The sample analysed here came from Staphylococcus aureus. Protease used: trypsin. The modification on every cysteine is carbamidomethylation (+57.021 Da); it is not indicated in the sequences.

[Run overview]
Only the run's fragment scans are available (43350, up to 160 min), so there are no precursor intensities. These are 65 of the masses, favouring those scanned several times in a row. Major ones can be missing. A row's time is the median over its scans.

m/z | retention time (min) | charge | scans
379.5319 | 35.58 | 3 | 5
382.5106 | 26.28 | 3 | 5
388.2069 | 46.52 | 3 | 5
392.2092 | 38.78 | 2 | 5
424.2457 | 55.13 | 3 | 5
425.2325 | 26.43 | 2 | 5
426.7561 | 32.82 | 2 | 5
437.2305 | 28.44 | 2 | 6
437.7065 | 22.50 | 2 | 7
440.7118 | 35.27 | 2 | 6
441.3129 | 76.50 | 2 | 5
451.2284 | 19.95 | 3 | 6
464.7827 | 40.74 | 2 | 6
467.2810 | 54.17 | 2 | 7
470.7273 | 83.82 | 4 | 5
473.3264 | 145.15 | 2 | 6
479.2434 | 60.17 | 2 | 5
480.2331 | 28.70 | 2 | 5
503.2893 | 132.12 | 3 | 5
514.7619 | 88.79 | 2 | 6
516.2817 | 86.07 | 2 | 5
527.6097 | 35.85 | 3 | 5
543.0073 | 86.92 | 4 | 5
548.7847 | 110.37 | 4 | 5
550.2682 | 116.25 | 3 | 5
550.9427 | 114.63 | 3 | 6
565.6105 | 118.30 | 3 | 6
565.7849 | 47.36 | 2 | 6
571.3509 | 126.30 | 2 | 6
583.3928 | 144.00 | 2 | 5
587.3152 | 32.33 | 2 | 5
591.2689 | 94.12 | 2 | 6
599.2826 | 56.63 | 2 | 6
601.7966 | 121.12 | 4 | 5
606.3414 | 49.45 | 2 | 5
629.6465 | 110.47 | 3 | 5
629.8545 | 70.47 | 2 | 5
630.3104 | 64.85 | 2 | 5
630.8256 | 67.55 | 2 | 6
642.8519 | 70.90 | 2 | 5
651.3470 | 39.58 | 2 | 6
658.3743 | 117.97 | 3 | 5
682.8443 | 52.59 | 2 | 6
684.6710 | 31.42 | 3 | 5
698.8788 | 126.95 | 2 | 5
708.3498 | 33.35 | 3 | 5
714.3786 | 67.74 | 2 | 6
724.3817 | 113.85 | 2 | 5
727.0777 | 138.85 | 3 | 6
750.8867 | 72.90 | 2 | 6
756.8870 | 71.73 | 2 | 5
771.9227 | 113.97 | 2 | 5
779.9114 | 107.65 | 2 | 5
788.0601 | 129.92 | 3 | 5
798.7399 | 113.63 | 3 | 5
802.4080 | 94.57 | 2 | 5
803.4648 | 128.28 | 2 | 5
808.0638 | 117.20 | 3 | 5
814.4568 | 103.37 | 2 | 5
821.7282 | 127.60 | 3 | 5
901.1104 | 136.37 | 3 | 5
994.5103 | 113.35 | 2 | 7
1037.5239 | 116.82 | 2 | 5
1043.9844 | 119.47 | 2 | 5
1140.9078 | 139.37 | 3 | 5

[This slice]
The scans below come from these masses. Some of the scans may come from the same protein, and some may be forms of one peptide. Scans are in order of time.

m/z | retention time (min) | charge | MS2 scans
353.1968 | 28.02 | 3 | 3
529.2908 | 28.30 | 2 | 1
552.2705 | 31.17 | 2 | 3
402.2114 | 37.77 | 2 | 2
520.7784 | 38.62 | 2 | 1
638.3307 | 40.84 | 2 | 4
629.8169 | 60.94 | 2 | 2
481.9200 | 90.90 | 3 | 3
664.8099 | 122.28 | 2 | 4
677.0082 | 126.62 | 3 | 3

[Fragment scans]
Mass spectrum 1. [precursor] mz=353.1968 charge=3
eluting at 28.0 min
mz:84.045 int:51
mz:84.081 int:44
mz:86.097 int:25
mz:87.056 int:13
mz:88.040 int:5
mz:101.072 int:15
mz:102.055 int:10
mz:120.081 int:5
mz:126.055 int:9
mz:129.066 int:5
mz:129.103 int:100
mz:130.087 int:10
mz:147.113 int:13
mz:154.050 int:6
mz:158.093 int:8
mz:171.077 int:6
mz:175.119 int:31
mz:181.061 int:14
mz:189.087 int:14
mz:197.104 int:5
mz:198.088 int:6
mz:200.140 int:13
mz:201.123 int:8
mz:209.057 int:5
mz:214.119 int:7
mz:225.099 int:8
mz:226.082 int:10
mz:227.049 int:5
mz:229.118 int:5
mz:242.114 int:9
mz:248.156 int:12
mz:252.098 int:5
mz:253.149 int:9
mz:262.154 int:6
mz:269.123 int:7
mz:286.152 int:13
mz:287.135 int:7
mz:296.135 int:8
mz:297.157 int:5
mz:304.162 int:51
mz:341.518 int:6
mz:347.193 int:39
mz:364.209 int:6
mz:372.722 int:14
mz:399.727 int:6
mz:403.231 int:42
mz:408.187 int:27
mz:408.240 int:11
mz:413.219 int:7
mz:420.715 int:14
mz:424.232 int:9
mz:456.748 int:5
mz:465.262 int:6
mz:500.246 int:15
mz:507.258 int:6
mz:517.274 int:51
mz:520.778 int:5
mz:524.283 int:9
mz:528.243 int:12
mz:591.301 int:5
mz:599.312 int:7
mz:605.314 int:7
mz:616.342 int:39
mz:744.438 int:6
Best candidate: QNAKVNVER
Confidence: 0.99
Source protein: Adenylosuccinate lyase (purB, Q99SX9)
Marked peaks: 175.12 is y1, 304.16 is y2, 403.23 is y3, 517.27 is y4, 616.34 is y5, 744.44 is y6, 372.72 is y6²⁺, 408.24 is y7²⁺, 465.26 is y8²⁺, 158.09 is y1-NH3, 287.14 is y2-NH3, 500.25 is y4-NH3, 599.31 is y5-NH3, 364.21 is y6-NH3²⁺, 399.73 is y7-NH3²⁺, 456.75 is y8-NH3²⁺, 225.10 is b2-H2O, 226.08 is b2-NH3, 296.14 is b3-H2O, 424.23 is b4-H2O, 524.28 is b5-NH3, 262.15 is b5-H2O²⁺, 101.07 is a1, 286.15 is a3, 347.19 is prec-H2O³⁺, 200.14 is int(AK), 201.12 is int(VE-CO), 214.12 is int(VN), 229.12 is int(VE), 84.05 is imm(E-H2O), 84.08 is imm(K-NH3), 87.06 is imm(N), 102.06 is imm(E)

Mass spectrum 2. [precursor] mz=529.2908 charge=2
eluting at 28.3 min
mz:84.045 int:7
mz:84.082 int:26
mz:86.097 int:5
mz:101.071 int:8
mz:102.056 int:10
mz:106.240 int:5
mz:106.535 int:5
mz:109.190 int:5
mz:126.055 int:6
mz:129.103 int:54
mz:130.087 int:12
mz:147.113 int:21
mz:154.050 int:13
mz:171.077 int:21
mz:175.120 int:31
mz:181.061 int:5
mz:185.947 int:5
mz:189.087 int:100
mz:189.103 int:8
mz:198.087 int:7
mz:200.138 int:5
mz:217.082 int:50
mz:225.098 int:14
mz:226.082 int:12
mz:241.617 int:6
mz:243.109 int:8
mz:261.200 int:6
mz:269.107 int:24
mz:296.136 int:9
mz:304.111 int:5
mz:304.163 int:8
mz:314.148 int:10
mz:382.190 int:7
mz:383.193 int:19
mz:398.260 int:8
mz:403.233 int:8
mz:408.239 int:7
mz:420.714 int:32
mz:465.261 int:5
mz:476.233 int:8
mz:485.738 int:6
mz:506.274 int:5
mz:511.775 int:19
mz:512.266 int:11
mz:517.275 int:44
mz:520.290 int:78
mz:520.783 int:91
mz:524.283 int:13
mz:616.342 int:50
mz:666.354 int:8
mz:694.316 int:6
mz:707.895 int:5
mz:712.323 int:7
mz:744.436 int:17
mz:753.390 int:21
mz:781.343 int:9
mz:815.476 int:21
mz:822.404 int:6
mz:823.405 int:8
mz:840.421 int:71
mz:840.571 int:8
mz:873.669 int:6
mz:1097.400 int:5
Same neutral mass as scan 1, at another charge and at about the same time. The peaks in common include scan 1's y1, y2, y3, y4, y5, y6, y7²⁺ and y8²⁺.
Best candidate: QNAKVNVER
Confidence: 0.99
Source protein: Adenylosuccinate lyase (purB, Q99SX9)
Marked peaks: 175.12 is y1, 304.16 is y2, 403.23 is y3, 517.28 is y4, 616.34 is y5, 744.44 is y6, 815.48 is y7, 408.24 is y7²⁺, 465.26 is y8²⁺, 243.11 is b2, 314.15 is b3, 225.10 is b2-H2O, 226.08 is b2-NH3, 296.14 is b3-H2O, 524.28 is b5-NH3, 101.07 is a1, 520.29 is prec-H2O²⁺, 520.78 is prec-NH3²⁺, 84.05 is imm(E-H2O), 84.08 is imm(K-NH3), 102.06 is imm(E)

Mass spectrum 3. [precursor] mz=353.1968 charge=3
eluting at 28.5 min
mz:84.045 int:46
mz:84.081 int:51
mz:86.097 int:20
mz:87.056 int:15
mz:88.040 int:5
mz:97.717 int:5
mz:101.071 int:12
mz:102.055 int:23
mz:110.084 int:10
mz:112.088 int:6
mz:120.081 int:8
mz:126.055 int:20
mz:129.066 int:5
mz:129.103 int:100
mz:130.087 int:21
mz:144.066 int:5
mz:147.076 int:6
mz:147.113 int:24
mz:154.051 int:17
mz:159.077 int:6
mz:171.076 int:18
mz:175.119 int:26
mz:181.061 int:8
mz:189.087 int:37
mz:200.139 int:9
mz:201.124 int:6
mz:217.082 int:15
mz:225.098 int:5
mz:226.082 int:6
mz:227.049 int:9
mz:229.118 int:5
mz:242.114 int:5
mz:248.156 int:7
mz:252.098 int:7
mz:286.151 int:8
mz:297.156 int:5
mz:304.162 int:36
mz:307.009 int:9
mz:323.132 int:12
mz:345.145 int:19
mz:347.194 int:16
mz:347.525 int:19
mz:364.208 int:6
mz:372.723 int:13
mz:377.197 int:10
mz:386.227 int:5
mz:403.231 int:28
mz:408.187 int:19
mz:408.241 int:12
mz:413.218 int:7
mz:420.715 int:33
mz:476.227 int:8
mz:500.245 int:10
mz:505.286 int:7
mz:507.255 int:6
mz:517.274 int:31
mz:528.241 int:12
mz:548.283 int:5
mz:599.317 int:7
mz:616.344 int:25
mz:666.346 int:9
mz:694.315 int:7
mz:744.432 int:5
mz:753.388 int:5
Same precursor as scan 1 and at about the same time. The peaks in common include that scan's y1, y2, y3, y4, y5, y6, y6²⁺ and y7²⁺.
Best candidate: QNAKVNVER
Confidence: 0.99
Source protein: Adenylosuccinate lyase (purB, Q99SX9)
Marked peaks: 175.12 is y1, 304.16 is y2, 403.23 is y3, 517.27 is y4, 616.34 is y5, 744.43 is y6, 372.72 is y6²⁺, 408.24 is y7²⁺, 500.25 is y4-NH3, 599.32 is y5-NH3, 364.21 is y6-NH3²⁺, 225.10 is b2-H2O, 226.08 is b2-NH3, 101.07 is a1, 286.15 is a3, 347.19 is prec-H2O³⁺, 347.53 is prec-NH3³⁺, 84.05 is imm(E-H2O), 84.08 is imm(K-NH3), 87.06 is imm(N), 102.06 is imm(E), 112.09 is imm(R-NH3)

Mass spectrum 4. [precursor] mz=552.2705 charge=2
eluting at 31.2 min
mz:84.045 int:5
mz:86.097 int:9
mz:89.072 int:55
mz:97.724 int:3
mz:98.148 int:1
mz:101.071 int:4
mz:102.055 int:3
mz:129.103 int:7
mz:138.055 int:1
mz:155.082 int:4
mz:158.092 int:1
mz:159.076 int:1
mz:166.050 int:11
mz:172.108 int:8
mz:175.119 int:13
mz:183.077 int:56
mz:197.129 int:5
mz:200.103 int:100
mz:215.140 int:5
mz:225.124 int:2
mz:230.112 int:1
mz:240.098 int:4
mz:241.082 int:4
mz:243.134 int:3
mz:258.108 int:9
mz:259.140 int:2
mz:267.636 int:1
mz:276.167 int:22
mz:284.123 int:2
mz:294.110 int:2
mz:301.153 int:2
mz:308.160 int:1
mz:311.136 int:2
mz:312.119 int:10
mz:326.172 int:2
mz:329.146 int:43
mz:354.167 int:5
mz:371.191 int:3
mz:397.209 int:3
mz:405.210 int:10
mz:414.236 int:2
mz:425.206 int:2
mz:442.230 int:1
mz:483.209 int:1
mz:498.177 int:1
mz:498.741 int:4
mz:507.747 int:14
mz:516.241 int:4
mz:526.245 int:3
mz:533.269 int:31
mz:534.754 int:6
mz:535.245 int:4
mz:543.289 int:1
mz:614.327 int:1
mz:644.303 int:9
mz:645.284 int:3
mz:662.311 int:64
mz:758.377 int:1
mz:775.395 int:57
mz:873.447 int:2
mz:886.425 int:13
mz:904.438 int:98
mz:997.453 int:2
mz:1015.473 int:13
Best candidate: AQEIEQETR
Confidence: 0.99
Source protein: Adenylosuccinate lyase (purB, Q99SX9)
Marked peaks: 175.12 is y1, 276.17 is y2, 405.21 is y3, 533.27 is y4, 662.31 is y5, 775.40 is y6, 904.44 is y7, 200.10 is b2, 329.15 is b3, 442.23 is b4, 158.09 is y1-NH3, 259.14 is y2-NH3, 516.24 is y4-NH3, 644.30 is y5-H2O, 645.28 is y5-NH3, 886.43 is y7-H2O, 1015.47 is y8-NH3, 507.75 is y8-H2O²⁺, 183.08 is b2-NH3, 311.14 is b3-H2O, 312.12 is b3-NH3, 425.21 is b4-NH3, 172.11 is a2, 301.15 is a3, 414.24 is a4, 215.14 is int(EI-CO), 225.12 is int(EI-H2O), 230.11 is int(QE-CO), 240.10 is int(QE-H2O), 243.13 is int(EI), 258.11 is int(QE), 371.19 is int(QEI), 84.05 is imm(E-H2O), 86.10 is imm(L/I), 101.07 is imm(Q), 102.06 is imm(E)

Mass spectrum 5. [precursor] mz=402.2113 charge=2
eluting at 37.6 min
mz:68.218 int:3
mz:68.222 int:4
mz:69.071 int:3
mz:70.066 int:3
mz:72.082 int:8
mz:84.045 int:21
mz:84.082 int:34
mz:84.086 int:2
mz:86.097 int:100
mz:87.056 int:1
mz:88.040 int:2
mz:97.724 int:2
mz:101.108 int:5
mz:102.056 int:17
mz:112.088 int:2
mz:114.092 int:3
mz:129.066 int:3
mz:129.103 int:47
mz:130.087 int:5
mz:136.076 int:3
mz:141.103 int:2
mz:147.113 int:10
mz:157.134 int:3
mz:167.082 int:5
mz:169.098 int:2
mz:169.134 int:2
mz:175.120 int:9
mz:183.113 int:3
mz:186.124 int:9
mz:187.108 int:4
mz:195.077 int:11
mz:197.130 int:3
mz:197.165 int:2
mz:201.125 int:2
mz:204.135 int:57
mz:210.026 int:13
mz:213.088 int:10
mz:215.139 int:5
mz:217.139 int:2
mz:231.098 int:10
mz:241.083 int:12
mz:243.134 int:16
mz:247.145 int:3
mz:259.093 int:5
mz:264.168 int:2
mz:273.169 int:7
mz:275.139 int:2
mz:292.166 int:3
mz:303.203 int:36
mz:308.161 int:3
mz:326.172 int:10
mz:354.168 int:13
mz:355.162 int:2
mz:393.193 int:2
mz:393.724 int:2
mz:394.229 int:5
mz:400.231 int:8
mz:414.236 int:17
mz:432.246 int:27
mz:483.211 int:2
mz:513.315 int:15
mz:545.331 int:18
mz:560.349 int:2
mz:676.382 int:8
Best candidate: EEIEVGK
Confidence: 0.99
Source protein: Adenylosuccinate lyase (purB, Q99SX9)
Marked peaks: 147.11 is y1, 204.14 is y2, 303.20 is y3, 432.25 is y4, 545.33 is y5, 273.17 is y5²⁺, 259.09 is b2, 129.10 is y1-H2O, 130.09 is y1-NH3, 186.12 is y2-H2O, 187.11 is y2-NH3, 414.24 is y4-H2O, 241.08 is b2-H2O, 354.17 is b3-H2O, 483.21 is b4-H2O, 102.06 is a1, 231.10 is a2, 215.14 is int(EI-CO), 243.13 is int(EI), 72.08 is imm(V), 84.05 is imm(E-H2O), 84.08 is imm(K-NH3), 86.10 is imm(L/I), 101.11 is imm(K)

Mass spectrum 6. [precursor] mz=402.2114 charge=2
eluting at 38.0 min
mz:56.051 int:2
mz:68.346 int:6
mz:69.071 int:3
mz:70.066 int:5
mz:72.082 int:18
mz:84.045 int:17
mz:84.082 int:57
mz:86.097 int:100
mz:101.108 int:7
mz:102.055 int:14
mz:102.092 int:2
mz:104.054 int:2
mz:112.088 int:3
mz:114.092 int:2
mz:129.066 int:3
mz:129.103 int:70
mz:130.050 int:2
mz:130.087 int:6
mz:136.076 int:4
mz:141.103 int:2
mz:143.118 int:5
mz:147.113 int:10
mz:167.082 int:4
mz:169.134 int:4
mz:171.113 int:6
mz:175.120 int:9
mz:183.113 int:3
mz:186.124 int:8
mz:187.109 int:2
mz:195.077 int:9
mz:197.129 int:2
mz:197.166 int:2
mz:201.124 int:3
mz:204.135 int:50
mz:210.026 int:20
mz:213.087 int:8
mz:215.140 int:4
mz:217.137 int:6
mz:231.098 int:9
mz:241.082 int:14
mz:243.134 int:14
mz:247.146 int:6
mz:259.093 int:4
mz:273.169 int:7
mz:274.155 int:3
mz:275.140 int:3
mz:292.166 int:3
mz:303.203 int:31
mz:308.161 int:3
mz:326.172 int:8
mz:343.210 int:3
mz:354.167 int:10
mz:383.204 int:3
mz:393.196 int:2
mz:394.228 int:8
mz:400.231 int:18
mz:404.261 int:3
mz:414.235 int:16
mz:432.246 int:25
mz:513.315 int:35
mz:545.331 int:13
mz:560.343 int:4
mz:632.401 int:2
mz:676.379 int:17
Same precursor as scan 5 and at about the same time. Recurring here: that scan's b2, y1, y2, y3, y4, y5 and y5²⁺.
Best candidate: EEIEVGK
Confidence: 0.99
Source protein: Adenylosuccinate lyase (purB, Q99SX9)
Marked peaks: 147.11 is y1, 204.14 is y2, 303.20 is y3, 432.25 is y4, 545.33 is y5, 273.17 is y5²⁺, 259.09 is b2, 129.10 is y1-H2O, 130.09 is y1-NH3, 186.12 is y2-H2O, 187.11 is y2-NH3, 414.24 is y4-H2O, 241.08 is b2-H2O, 354.17 is b3-H2O, 102.06 is a1, 231.10 is a2, 215.14 is int(EI-CO), 243.13 is int(EI), 72.08 is imm(V), 84.05 is imm(E-H2O), 84.08 is imm(K-NH3), 86.10 is imm(L/I), 101.11 is imm(K)
Further peaks fit a co-eluting peptide: KYLGPAR (2+), giving 175.12 is y1, 292.17 is b2, 343.21 is y3, 400.23 is y4, 513.32 is y5, 676.38 is y6

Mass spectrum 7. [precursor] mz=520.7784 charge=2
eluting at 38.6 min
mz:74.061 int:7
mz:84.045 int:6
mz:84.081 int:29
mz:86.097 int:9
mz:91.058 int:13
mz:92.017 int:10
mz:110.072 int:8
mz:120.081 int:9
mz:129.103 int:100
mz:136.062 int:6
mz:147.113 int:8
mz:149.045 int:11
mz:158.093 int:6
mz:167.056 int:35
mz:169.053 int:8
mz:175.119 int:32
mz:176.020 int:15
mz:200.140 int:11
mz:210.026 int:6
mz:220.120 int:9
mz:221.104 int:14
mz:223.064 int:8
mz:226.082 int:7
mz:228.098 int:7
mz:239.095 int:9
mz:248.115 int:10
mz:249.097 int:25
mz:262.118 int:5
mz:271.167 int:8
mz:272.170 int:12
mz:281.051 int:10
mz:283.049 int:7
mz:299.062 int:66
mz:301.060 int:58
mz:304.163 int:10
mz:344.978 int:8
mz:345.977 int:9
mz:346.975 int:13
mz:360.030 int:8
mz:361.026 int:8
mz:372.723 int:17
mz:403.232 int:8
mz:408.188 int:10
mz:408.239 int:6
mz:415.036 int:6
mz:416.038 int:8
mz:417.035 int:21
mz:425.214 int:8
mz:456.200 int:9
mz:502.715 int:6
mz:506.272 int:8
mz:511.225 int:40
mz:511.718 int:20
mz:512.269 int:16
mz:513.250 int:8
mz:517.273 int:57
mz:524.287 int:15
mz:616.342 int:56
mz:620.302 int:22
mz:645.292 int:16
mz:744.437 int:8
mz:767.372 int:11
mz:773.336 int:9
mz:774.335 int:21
Relative to scan 2, the neutral mass is about 17.02 Da lighter. The peaks in common include scan 2's y1, y2, y3, y4, y5, y6 and y7²⁺. Shifted by that mass: scan 2's b2 to 226.08.
Best candidate: (-17.03)-QNAKVNVER
Confidence: 0.99
Source protein: Adenylosuccinate lyase (purB, Q99SX9)
Marked peaks: 175.12 is y1, 304.16 is y2, 403.23 is y3, 517.27 is y4, 616.34 is y5, 744.44 is y6, 372.72 is y6²⁺, 408.24 is y7²⁺, 226.08 is b2, 425.21 is b4, 524.29 is b5, 158.09 is y1-NH3, 408.19 is b4-NH3, 506.27 is b5-H2O, 84.05 is a1, 512.27 is prec-NH3²⁺, 84.08 is imm(K-NH3)

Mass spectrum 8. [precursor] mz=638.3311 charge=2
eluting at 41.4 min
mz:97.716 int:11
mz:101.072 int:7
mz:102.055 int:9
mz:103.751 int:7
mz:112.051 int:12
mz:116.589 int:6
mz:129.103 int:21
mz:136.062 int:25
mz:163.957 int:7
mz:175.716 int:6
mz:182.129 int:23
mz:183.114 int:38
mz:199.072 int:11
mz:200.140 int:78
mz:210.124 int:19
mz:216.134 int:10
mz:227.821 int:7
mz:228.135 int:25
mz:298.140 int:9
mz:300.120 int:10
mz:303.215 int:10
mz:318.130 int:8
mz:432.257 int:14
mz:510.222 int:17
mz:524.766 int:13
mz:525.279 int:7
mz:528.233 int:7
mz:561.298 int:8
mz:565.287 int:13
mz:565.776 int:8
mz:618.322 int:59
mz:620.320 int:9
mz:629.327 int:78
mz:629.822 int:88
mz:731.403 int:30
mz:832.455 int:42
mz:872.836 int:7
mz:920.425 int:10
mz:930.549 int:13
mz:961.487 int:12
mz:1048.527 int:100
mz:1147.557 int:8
Best candidate: QVSETLGEERK
Confidence: 0.99
Source protein: Adenylosuccinate lyase (purB, Q99SX9)
Marked peaks: 303.22 is y2, 432.26 is y3, 561.30 is y4, 618.32 is y5, 731.40 is y6, 832.46 is y7, 961.49 is y8, 1048.53 is y9, 524.77 is y9²⁺, 228.14 is b2, 565.29 is b10²⁺, 129.10 is y1-H2O, 210.12 is b2-H2O, 298.14 is b3-NH3, 528.23 is b5-NH3, 101.07 is a1, 200.14 is a2, 629.33 is prec-H2O²⁺, 629.82 is prec-NH3²⁺, 300.12 is int(SET-H2O), 318.13 is int(SET), 102.06 is imm(E)

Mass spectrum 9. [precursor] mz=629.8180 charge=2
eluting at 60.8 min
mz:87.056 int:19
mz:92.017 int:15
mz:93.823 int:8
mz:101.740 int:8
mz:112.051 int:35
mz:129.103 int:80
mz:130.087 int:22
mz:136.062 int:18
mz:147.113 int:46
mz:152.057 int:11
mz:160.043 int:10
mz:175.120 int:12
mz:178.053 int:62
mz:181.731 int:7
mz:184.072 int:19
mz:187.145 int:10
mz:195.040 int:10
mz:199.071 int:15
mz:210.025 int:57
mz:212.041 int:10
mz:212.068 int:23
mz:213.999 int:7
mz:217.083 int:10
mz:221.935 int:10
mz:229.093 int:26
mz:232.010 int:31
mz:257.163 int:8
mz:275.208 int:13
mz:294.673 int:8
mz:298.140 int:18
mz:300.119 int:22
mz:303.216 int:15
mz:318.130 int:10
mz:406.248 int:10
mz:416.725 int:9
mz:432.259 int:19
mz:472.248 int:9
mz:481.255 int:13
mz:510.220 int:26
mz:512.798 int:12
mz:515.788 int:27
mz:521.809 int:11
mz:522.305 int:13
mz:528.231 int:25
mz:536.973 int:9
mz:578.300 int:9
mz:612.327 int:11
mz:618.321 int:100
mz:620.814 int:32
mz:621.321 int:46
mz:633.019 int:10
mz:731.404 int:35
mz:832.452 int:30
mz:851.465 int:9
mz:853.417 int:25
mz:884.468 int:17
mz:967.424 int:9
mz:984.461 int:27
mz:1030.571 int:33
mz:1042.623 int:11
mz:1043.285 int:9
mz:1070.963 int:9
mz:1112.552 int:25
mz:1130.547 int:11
Against scan 8, this peptide measures about 17.03 Da lighter. Shared peaks include scan 8's y2, y3, y5, y6 and y7.
Best candidate: (-17.03)-QVSETLGEERK
Confidence: 0.99
Source protein: Adenylosuccinate lyase (purB, Q99SX9)
Marked peaks: 147.11 is y1, 303.22 is y2, 432.26 is y3, 618.32 is y5, 731.40 is y6, 832.45 is y7, 416.73 is y7²⁺, 481.26 is y8²⁺, 298.14 is b3, 528.23 is b5, 129.10 is y1-H2O, 130.09 is y1-NH3, 472.25 is y8-H2O²⁺, 510.22 is b5-H2O, 620.81 is prec-H2O²⁺, 300.12 is int(SET-H2O), 318.13 is int(SET), 621.32 is prec-H2O²⁺ M+1

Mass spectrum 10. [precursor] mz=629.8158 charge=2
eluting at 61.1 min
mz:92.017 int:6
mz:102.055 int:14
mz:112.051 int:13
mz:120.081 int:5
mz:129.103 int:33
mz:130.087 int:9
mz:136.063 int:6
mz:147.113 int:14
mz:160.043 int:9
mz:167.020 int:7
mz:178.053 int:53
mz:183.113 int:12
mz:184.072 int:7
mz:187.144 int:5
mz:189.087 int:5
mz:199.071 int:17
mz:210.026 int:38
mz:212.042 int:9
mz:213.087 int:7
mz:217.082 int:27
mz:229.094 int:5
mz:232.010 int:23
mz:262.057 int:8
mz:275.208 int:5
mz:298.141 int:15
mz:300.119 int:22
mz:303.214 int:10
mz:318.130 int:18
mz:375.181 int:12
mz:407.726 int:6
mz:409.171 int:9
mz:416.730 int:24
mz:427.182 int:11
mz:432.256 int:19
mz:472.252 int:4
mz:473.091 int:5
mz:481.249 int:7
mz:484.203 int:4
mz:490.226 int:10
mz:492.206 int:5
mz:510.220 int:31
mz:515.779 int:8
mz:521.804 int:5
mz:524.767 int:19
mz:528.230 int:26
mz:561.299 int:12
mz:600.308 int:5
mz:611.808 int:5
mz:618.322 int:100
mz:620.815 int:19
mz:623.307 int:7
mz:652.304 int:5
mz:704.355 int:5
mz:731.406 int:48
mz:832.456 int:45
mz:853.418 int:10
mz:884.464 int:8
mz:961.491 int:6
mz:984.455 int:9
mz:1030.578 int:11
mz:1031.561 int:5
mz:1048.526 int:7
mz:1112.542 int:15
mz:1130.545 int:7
The same precursor as scan 9 and at about the same time. Recurring here: scan 9's y1, y2, y3, y5, y6, y7, y7²⁺ and y8²⁺.
Best candidate: (-17.03)-QVSETLGEERK
Confidence: 0.99
Source protein: Adenylosuccinate lyase (purB, Q99SX9)
Marked peaks: 147.11 is y1, 303.21 is y2, 432.26 is y3, 561.30 is y4, 618.32 is y5, 731.41 is y6, 832.46 is y7, 416.73 is y7²⁺, 961.49 is y8, 481.25 is y8²⁺, 1048.53 is y9, 524.77 is y9²⁺, 298.14 is b3, 427.18 is b4, 528.23 is b5, 129.10 is y1-H2O, 130.09 is y1-NH3, 600.31 is y5-H2O, 407.73 is y7-H2O²⁺, 409.17 is b4-H2O, 510.22 is b5-H2O, 623.31 is b6-H2O, 183.11 is a2, 620.82 is prec-H2O²⁺, 189.09 is int(SE-CO), 199.07 is int(SE-H2O), 217.08 is int(SE), 300.12 is int(SET-H2O), 318.13 is int(SET), 102.06 is imm(E)

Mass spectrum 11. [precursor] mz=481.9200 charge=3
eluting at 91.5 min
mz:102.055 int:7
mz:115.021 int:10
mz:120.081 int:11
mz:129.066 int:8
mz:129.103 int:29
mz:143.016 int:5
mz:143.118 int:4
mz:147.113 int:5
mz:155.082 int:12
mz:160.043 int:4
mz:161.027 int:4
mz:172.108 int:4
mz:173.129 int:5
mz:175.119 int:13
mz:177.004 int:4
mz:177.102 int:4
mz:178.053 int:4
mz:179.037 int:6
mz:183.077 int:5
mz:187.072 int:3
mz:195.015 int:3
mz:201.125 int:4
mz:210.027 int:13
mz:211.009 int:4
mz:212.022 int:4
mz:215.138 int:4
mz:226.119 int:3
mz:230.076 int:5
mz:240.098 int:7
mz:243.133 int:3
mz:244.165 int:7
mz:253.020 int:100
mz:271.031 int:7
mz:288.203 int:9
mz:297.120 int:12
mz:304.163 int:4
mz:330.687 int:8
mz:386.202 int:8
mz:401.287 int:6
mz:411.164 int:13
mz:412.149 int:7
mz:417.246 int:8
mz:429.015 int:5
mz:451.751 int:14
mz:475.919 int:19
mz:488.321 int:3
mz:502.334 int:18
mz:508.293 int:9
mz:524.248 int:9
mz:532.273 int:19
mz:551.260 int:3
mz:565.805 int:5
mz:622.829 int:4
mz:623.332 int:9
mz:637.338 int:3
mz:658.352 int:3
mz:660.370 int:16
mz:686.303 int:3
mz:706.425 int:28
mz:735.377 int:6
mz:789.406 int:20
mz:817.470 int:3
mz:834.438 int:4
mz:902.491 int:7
Best candidate: QANDIIEKDLER
Confidence: 0.99
Source protein: Adenylosuccinate lyase (purB, Q99SX9)
Marked peaks: 175.12 is y1, 304.16 is y2, 417.25 is y3, 532.27 is y4, 660.37 is y5, 330.69 is y5²⁺, 789.41 is y6, 902.49 is y7, 451.75 is y7²⁺, 508.29 is y8²⁺, 565.81 is y9²⁺, 622.83 is y10²⁺, 658.35 is y11²⁺, 386.20 is y6-H2O²⁺, 183.08 is b2-NH3, 297.12 is b3-NH3, 411.16 is b4-H2O, 412.15 is b4-NH3, 524.25 is b5-H2O, 637.34 is b6-H2O, 172.11 is a2, 475.92 is prec-H2O³⁺, 102.06 is imm(E)

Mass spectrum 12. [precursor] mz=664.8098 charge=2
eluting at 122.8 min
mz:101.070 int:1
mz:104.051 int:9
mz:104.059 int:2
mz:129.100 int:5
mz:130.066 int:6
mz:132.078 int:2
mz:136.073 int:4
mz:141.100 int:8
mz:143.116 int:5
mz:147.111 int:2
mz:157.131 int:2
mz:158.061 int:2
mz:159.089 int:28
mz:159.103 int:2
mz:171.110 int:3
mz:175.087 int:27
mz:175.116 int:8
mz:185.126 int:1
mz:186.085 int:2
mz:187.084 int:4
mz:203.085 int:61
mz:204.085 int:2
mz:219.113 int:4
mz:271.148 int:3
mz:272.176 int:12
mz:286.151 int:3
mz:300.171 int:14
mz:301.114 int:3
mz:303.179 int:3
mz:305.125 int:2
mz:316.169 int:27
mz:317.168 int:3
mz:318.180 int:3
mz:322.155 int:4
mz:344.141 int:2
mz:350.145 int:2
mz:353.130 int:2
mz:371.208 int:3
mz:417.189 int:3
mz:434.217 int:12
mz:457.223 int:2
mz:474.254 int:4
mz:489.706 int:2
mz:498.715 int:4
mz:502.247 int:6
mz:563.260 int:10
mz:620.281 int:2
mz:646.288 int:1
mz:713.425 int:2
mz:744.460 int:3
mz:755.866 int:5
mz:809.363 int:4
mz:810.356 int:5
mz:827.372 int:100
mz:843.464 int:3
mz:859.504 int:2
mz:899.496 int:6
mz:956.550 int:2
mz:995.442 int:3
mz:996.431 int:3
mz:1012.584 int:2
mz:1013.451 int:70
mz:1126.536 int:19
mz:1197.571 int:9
Best candidate: MALWYTEMQR
Confidence: 0.99
Source protein: Adenylosuccinate lyase (purB, Q99SX9)
Marked peaks: 303.18 is y2, 434.22 is y3, 563.26 is y4, 827.37 is y6, 1013.45 is y7, 1126.54 is y8, 1197.57 is y9, 203.09 is b2, 316.17 is b3, 502.25 is b4, 286.15 is y2-NH3, 417.19 is y3-NH3, 809.36 is y6-H2O, 995.44 is y7-H2O, 996.43 is y7-NH3, 498.72 is y7-NH3²⁺, 175.09 is a2, 474.25 is a4, 185.13 is int(AL), 272.18 is int(LW-CO), 300.17 is int(LW), 371.21 is int(ALW), 101.07 is imm(Q), 104.05 is imm(M), 136.07 is imm(Y), 159.09 is imm(W)

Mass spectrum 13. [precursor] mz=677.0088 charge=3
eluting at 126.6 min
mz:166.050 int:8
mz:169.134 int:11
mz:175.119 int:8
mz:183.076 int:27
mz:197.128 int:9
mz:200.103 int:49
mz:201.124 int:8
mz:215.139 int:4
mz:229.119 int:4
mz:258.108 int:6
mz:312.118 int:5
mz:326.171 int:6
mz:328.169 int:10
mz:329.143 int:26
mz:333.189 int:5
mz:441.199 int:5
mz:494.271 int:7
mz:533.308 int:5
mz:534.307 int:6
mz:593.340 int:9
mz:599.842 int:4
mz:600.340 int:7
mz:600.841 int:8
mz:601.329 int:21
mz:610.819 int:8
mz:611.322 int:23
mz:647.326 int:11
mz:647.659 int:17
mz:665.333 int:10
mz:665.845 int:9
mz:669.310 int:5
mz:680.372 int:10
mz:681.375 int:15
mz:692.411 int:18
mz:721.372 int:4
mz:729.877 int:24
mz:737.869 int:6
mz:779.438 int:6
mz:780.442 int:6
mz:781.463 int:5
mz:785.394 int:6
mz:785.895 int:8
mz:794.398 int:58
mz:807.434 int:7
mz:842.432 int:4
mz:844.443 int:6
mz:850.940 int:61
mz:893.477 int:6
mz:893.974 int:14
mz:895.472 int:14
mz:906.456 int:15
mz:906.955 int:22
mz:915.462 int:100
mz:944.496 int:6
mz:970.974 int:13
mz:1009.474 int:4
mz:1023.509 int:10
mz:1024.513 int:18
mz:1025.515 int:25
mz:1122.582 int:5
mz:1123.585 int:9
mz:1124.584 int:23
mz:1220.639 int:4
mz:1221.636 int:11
Compared with scan 4, the neutral mass is about 925.48 Da heavier. Shared peaks include that scan's b2, b3 and y1.
Best candidate: AQEIEQETRHDVVAFTR
Confidence: 0.99
Source protein: Adenylosuccinate lyase (purB, Q99SX9)
Marked peaks: 175.12 is y1, 494.27 is y4, 593.34 is y5, 692.41 is y6, 807.43 is y7, 944.50 is y8, 601.33 is y10²⁺, 665.85 is y11²⁺, 729.88 is y12²⁺, 794.40 is y13²⁺, 850.94 is y14²⁺, 915.46 is y15²⁺, 200.10 is b2, 329.14 is b3, 669.31 is b11²⁺, 721.37 is y12-NH3²⁺, 785.39 is y13-H2O²⁺, 785.90 is y13-NH3²⁺, 842.43 is y14-NH3²⁺, 906.46 is y15-H2O²⁺, 906.96 is y15-NH3²⁺, 970.97 is y16-NH3²⁺, 183.08 is b2-NH3, 312.12 is b3-NH3, 258.11 is int(QE)

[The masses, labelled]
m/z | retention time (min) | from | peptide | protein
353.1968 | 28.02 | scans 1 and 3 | QNAKVNVER | purB
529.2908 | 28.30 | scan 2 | QNAKVNVER | purB
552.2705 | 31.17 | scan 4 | AQEIEQETR | purB
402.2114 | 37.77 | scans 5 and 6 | EEIEVGK | purB
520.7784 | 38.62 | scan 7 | (-17.03)-QNAKVNVER | purB
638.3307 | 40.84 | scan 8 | QVSETLGEERK | purB
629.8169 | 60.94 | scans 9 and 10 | (-17.03)-QVSETLGEERK | purB
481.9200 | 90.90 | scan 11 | QANDIIEKDLER | purB
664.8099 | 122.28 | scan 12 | MALWYTEMQR | purB
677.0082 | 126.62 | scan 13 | AQEIEQETRHDVVAFTR | purB

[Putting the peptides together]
- Scans 1, 2, 3, 4, 5, 6, 7, 8, 9, 10, 11, 12 and 13: 7 peptides of Adenylosuccinate lyase (purB, Q99SX9). These scans cover residues 50-86, 108-119, 154-163 and 173-179 of its 431 residues.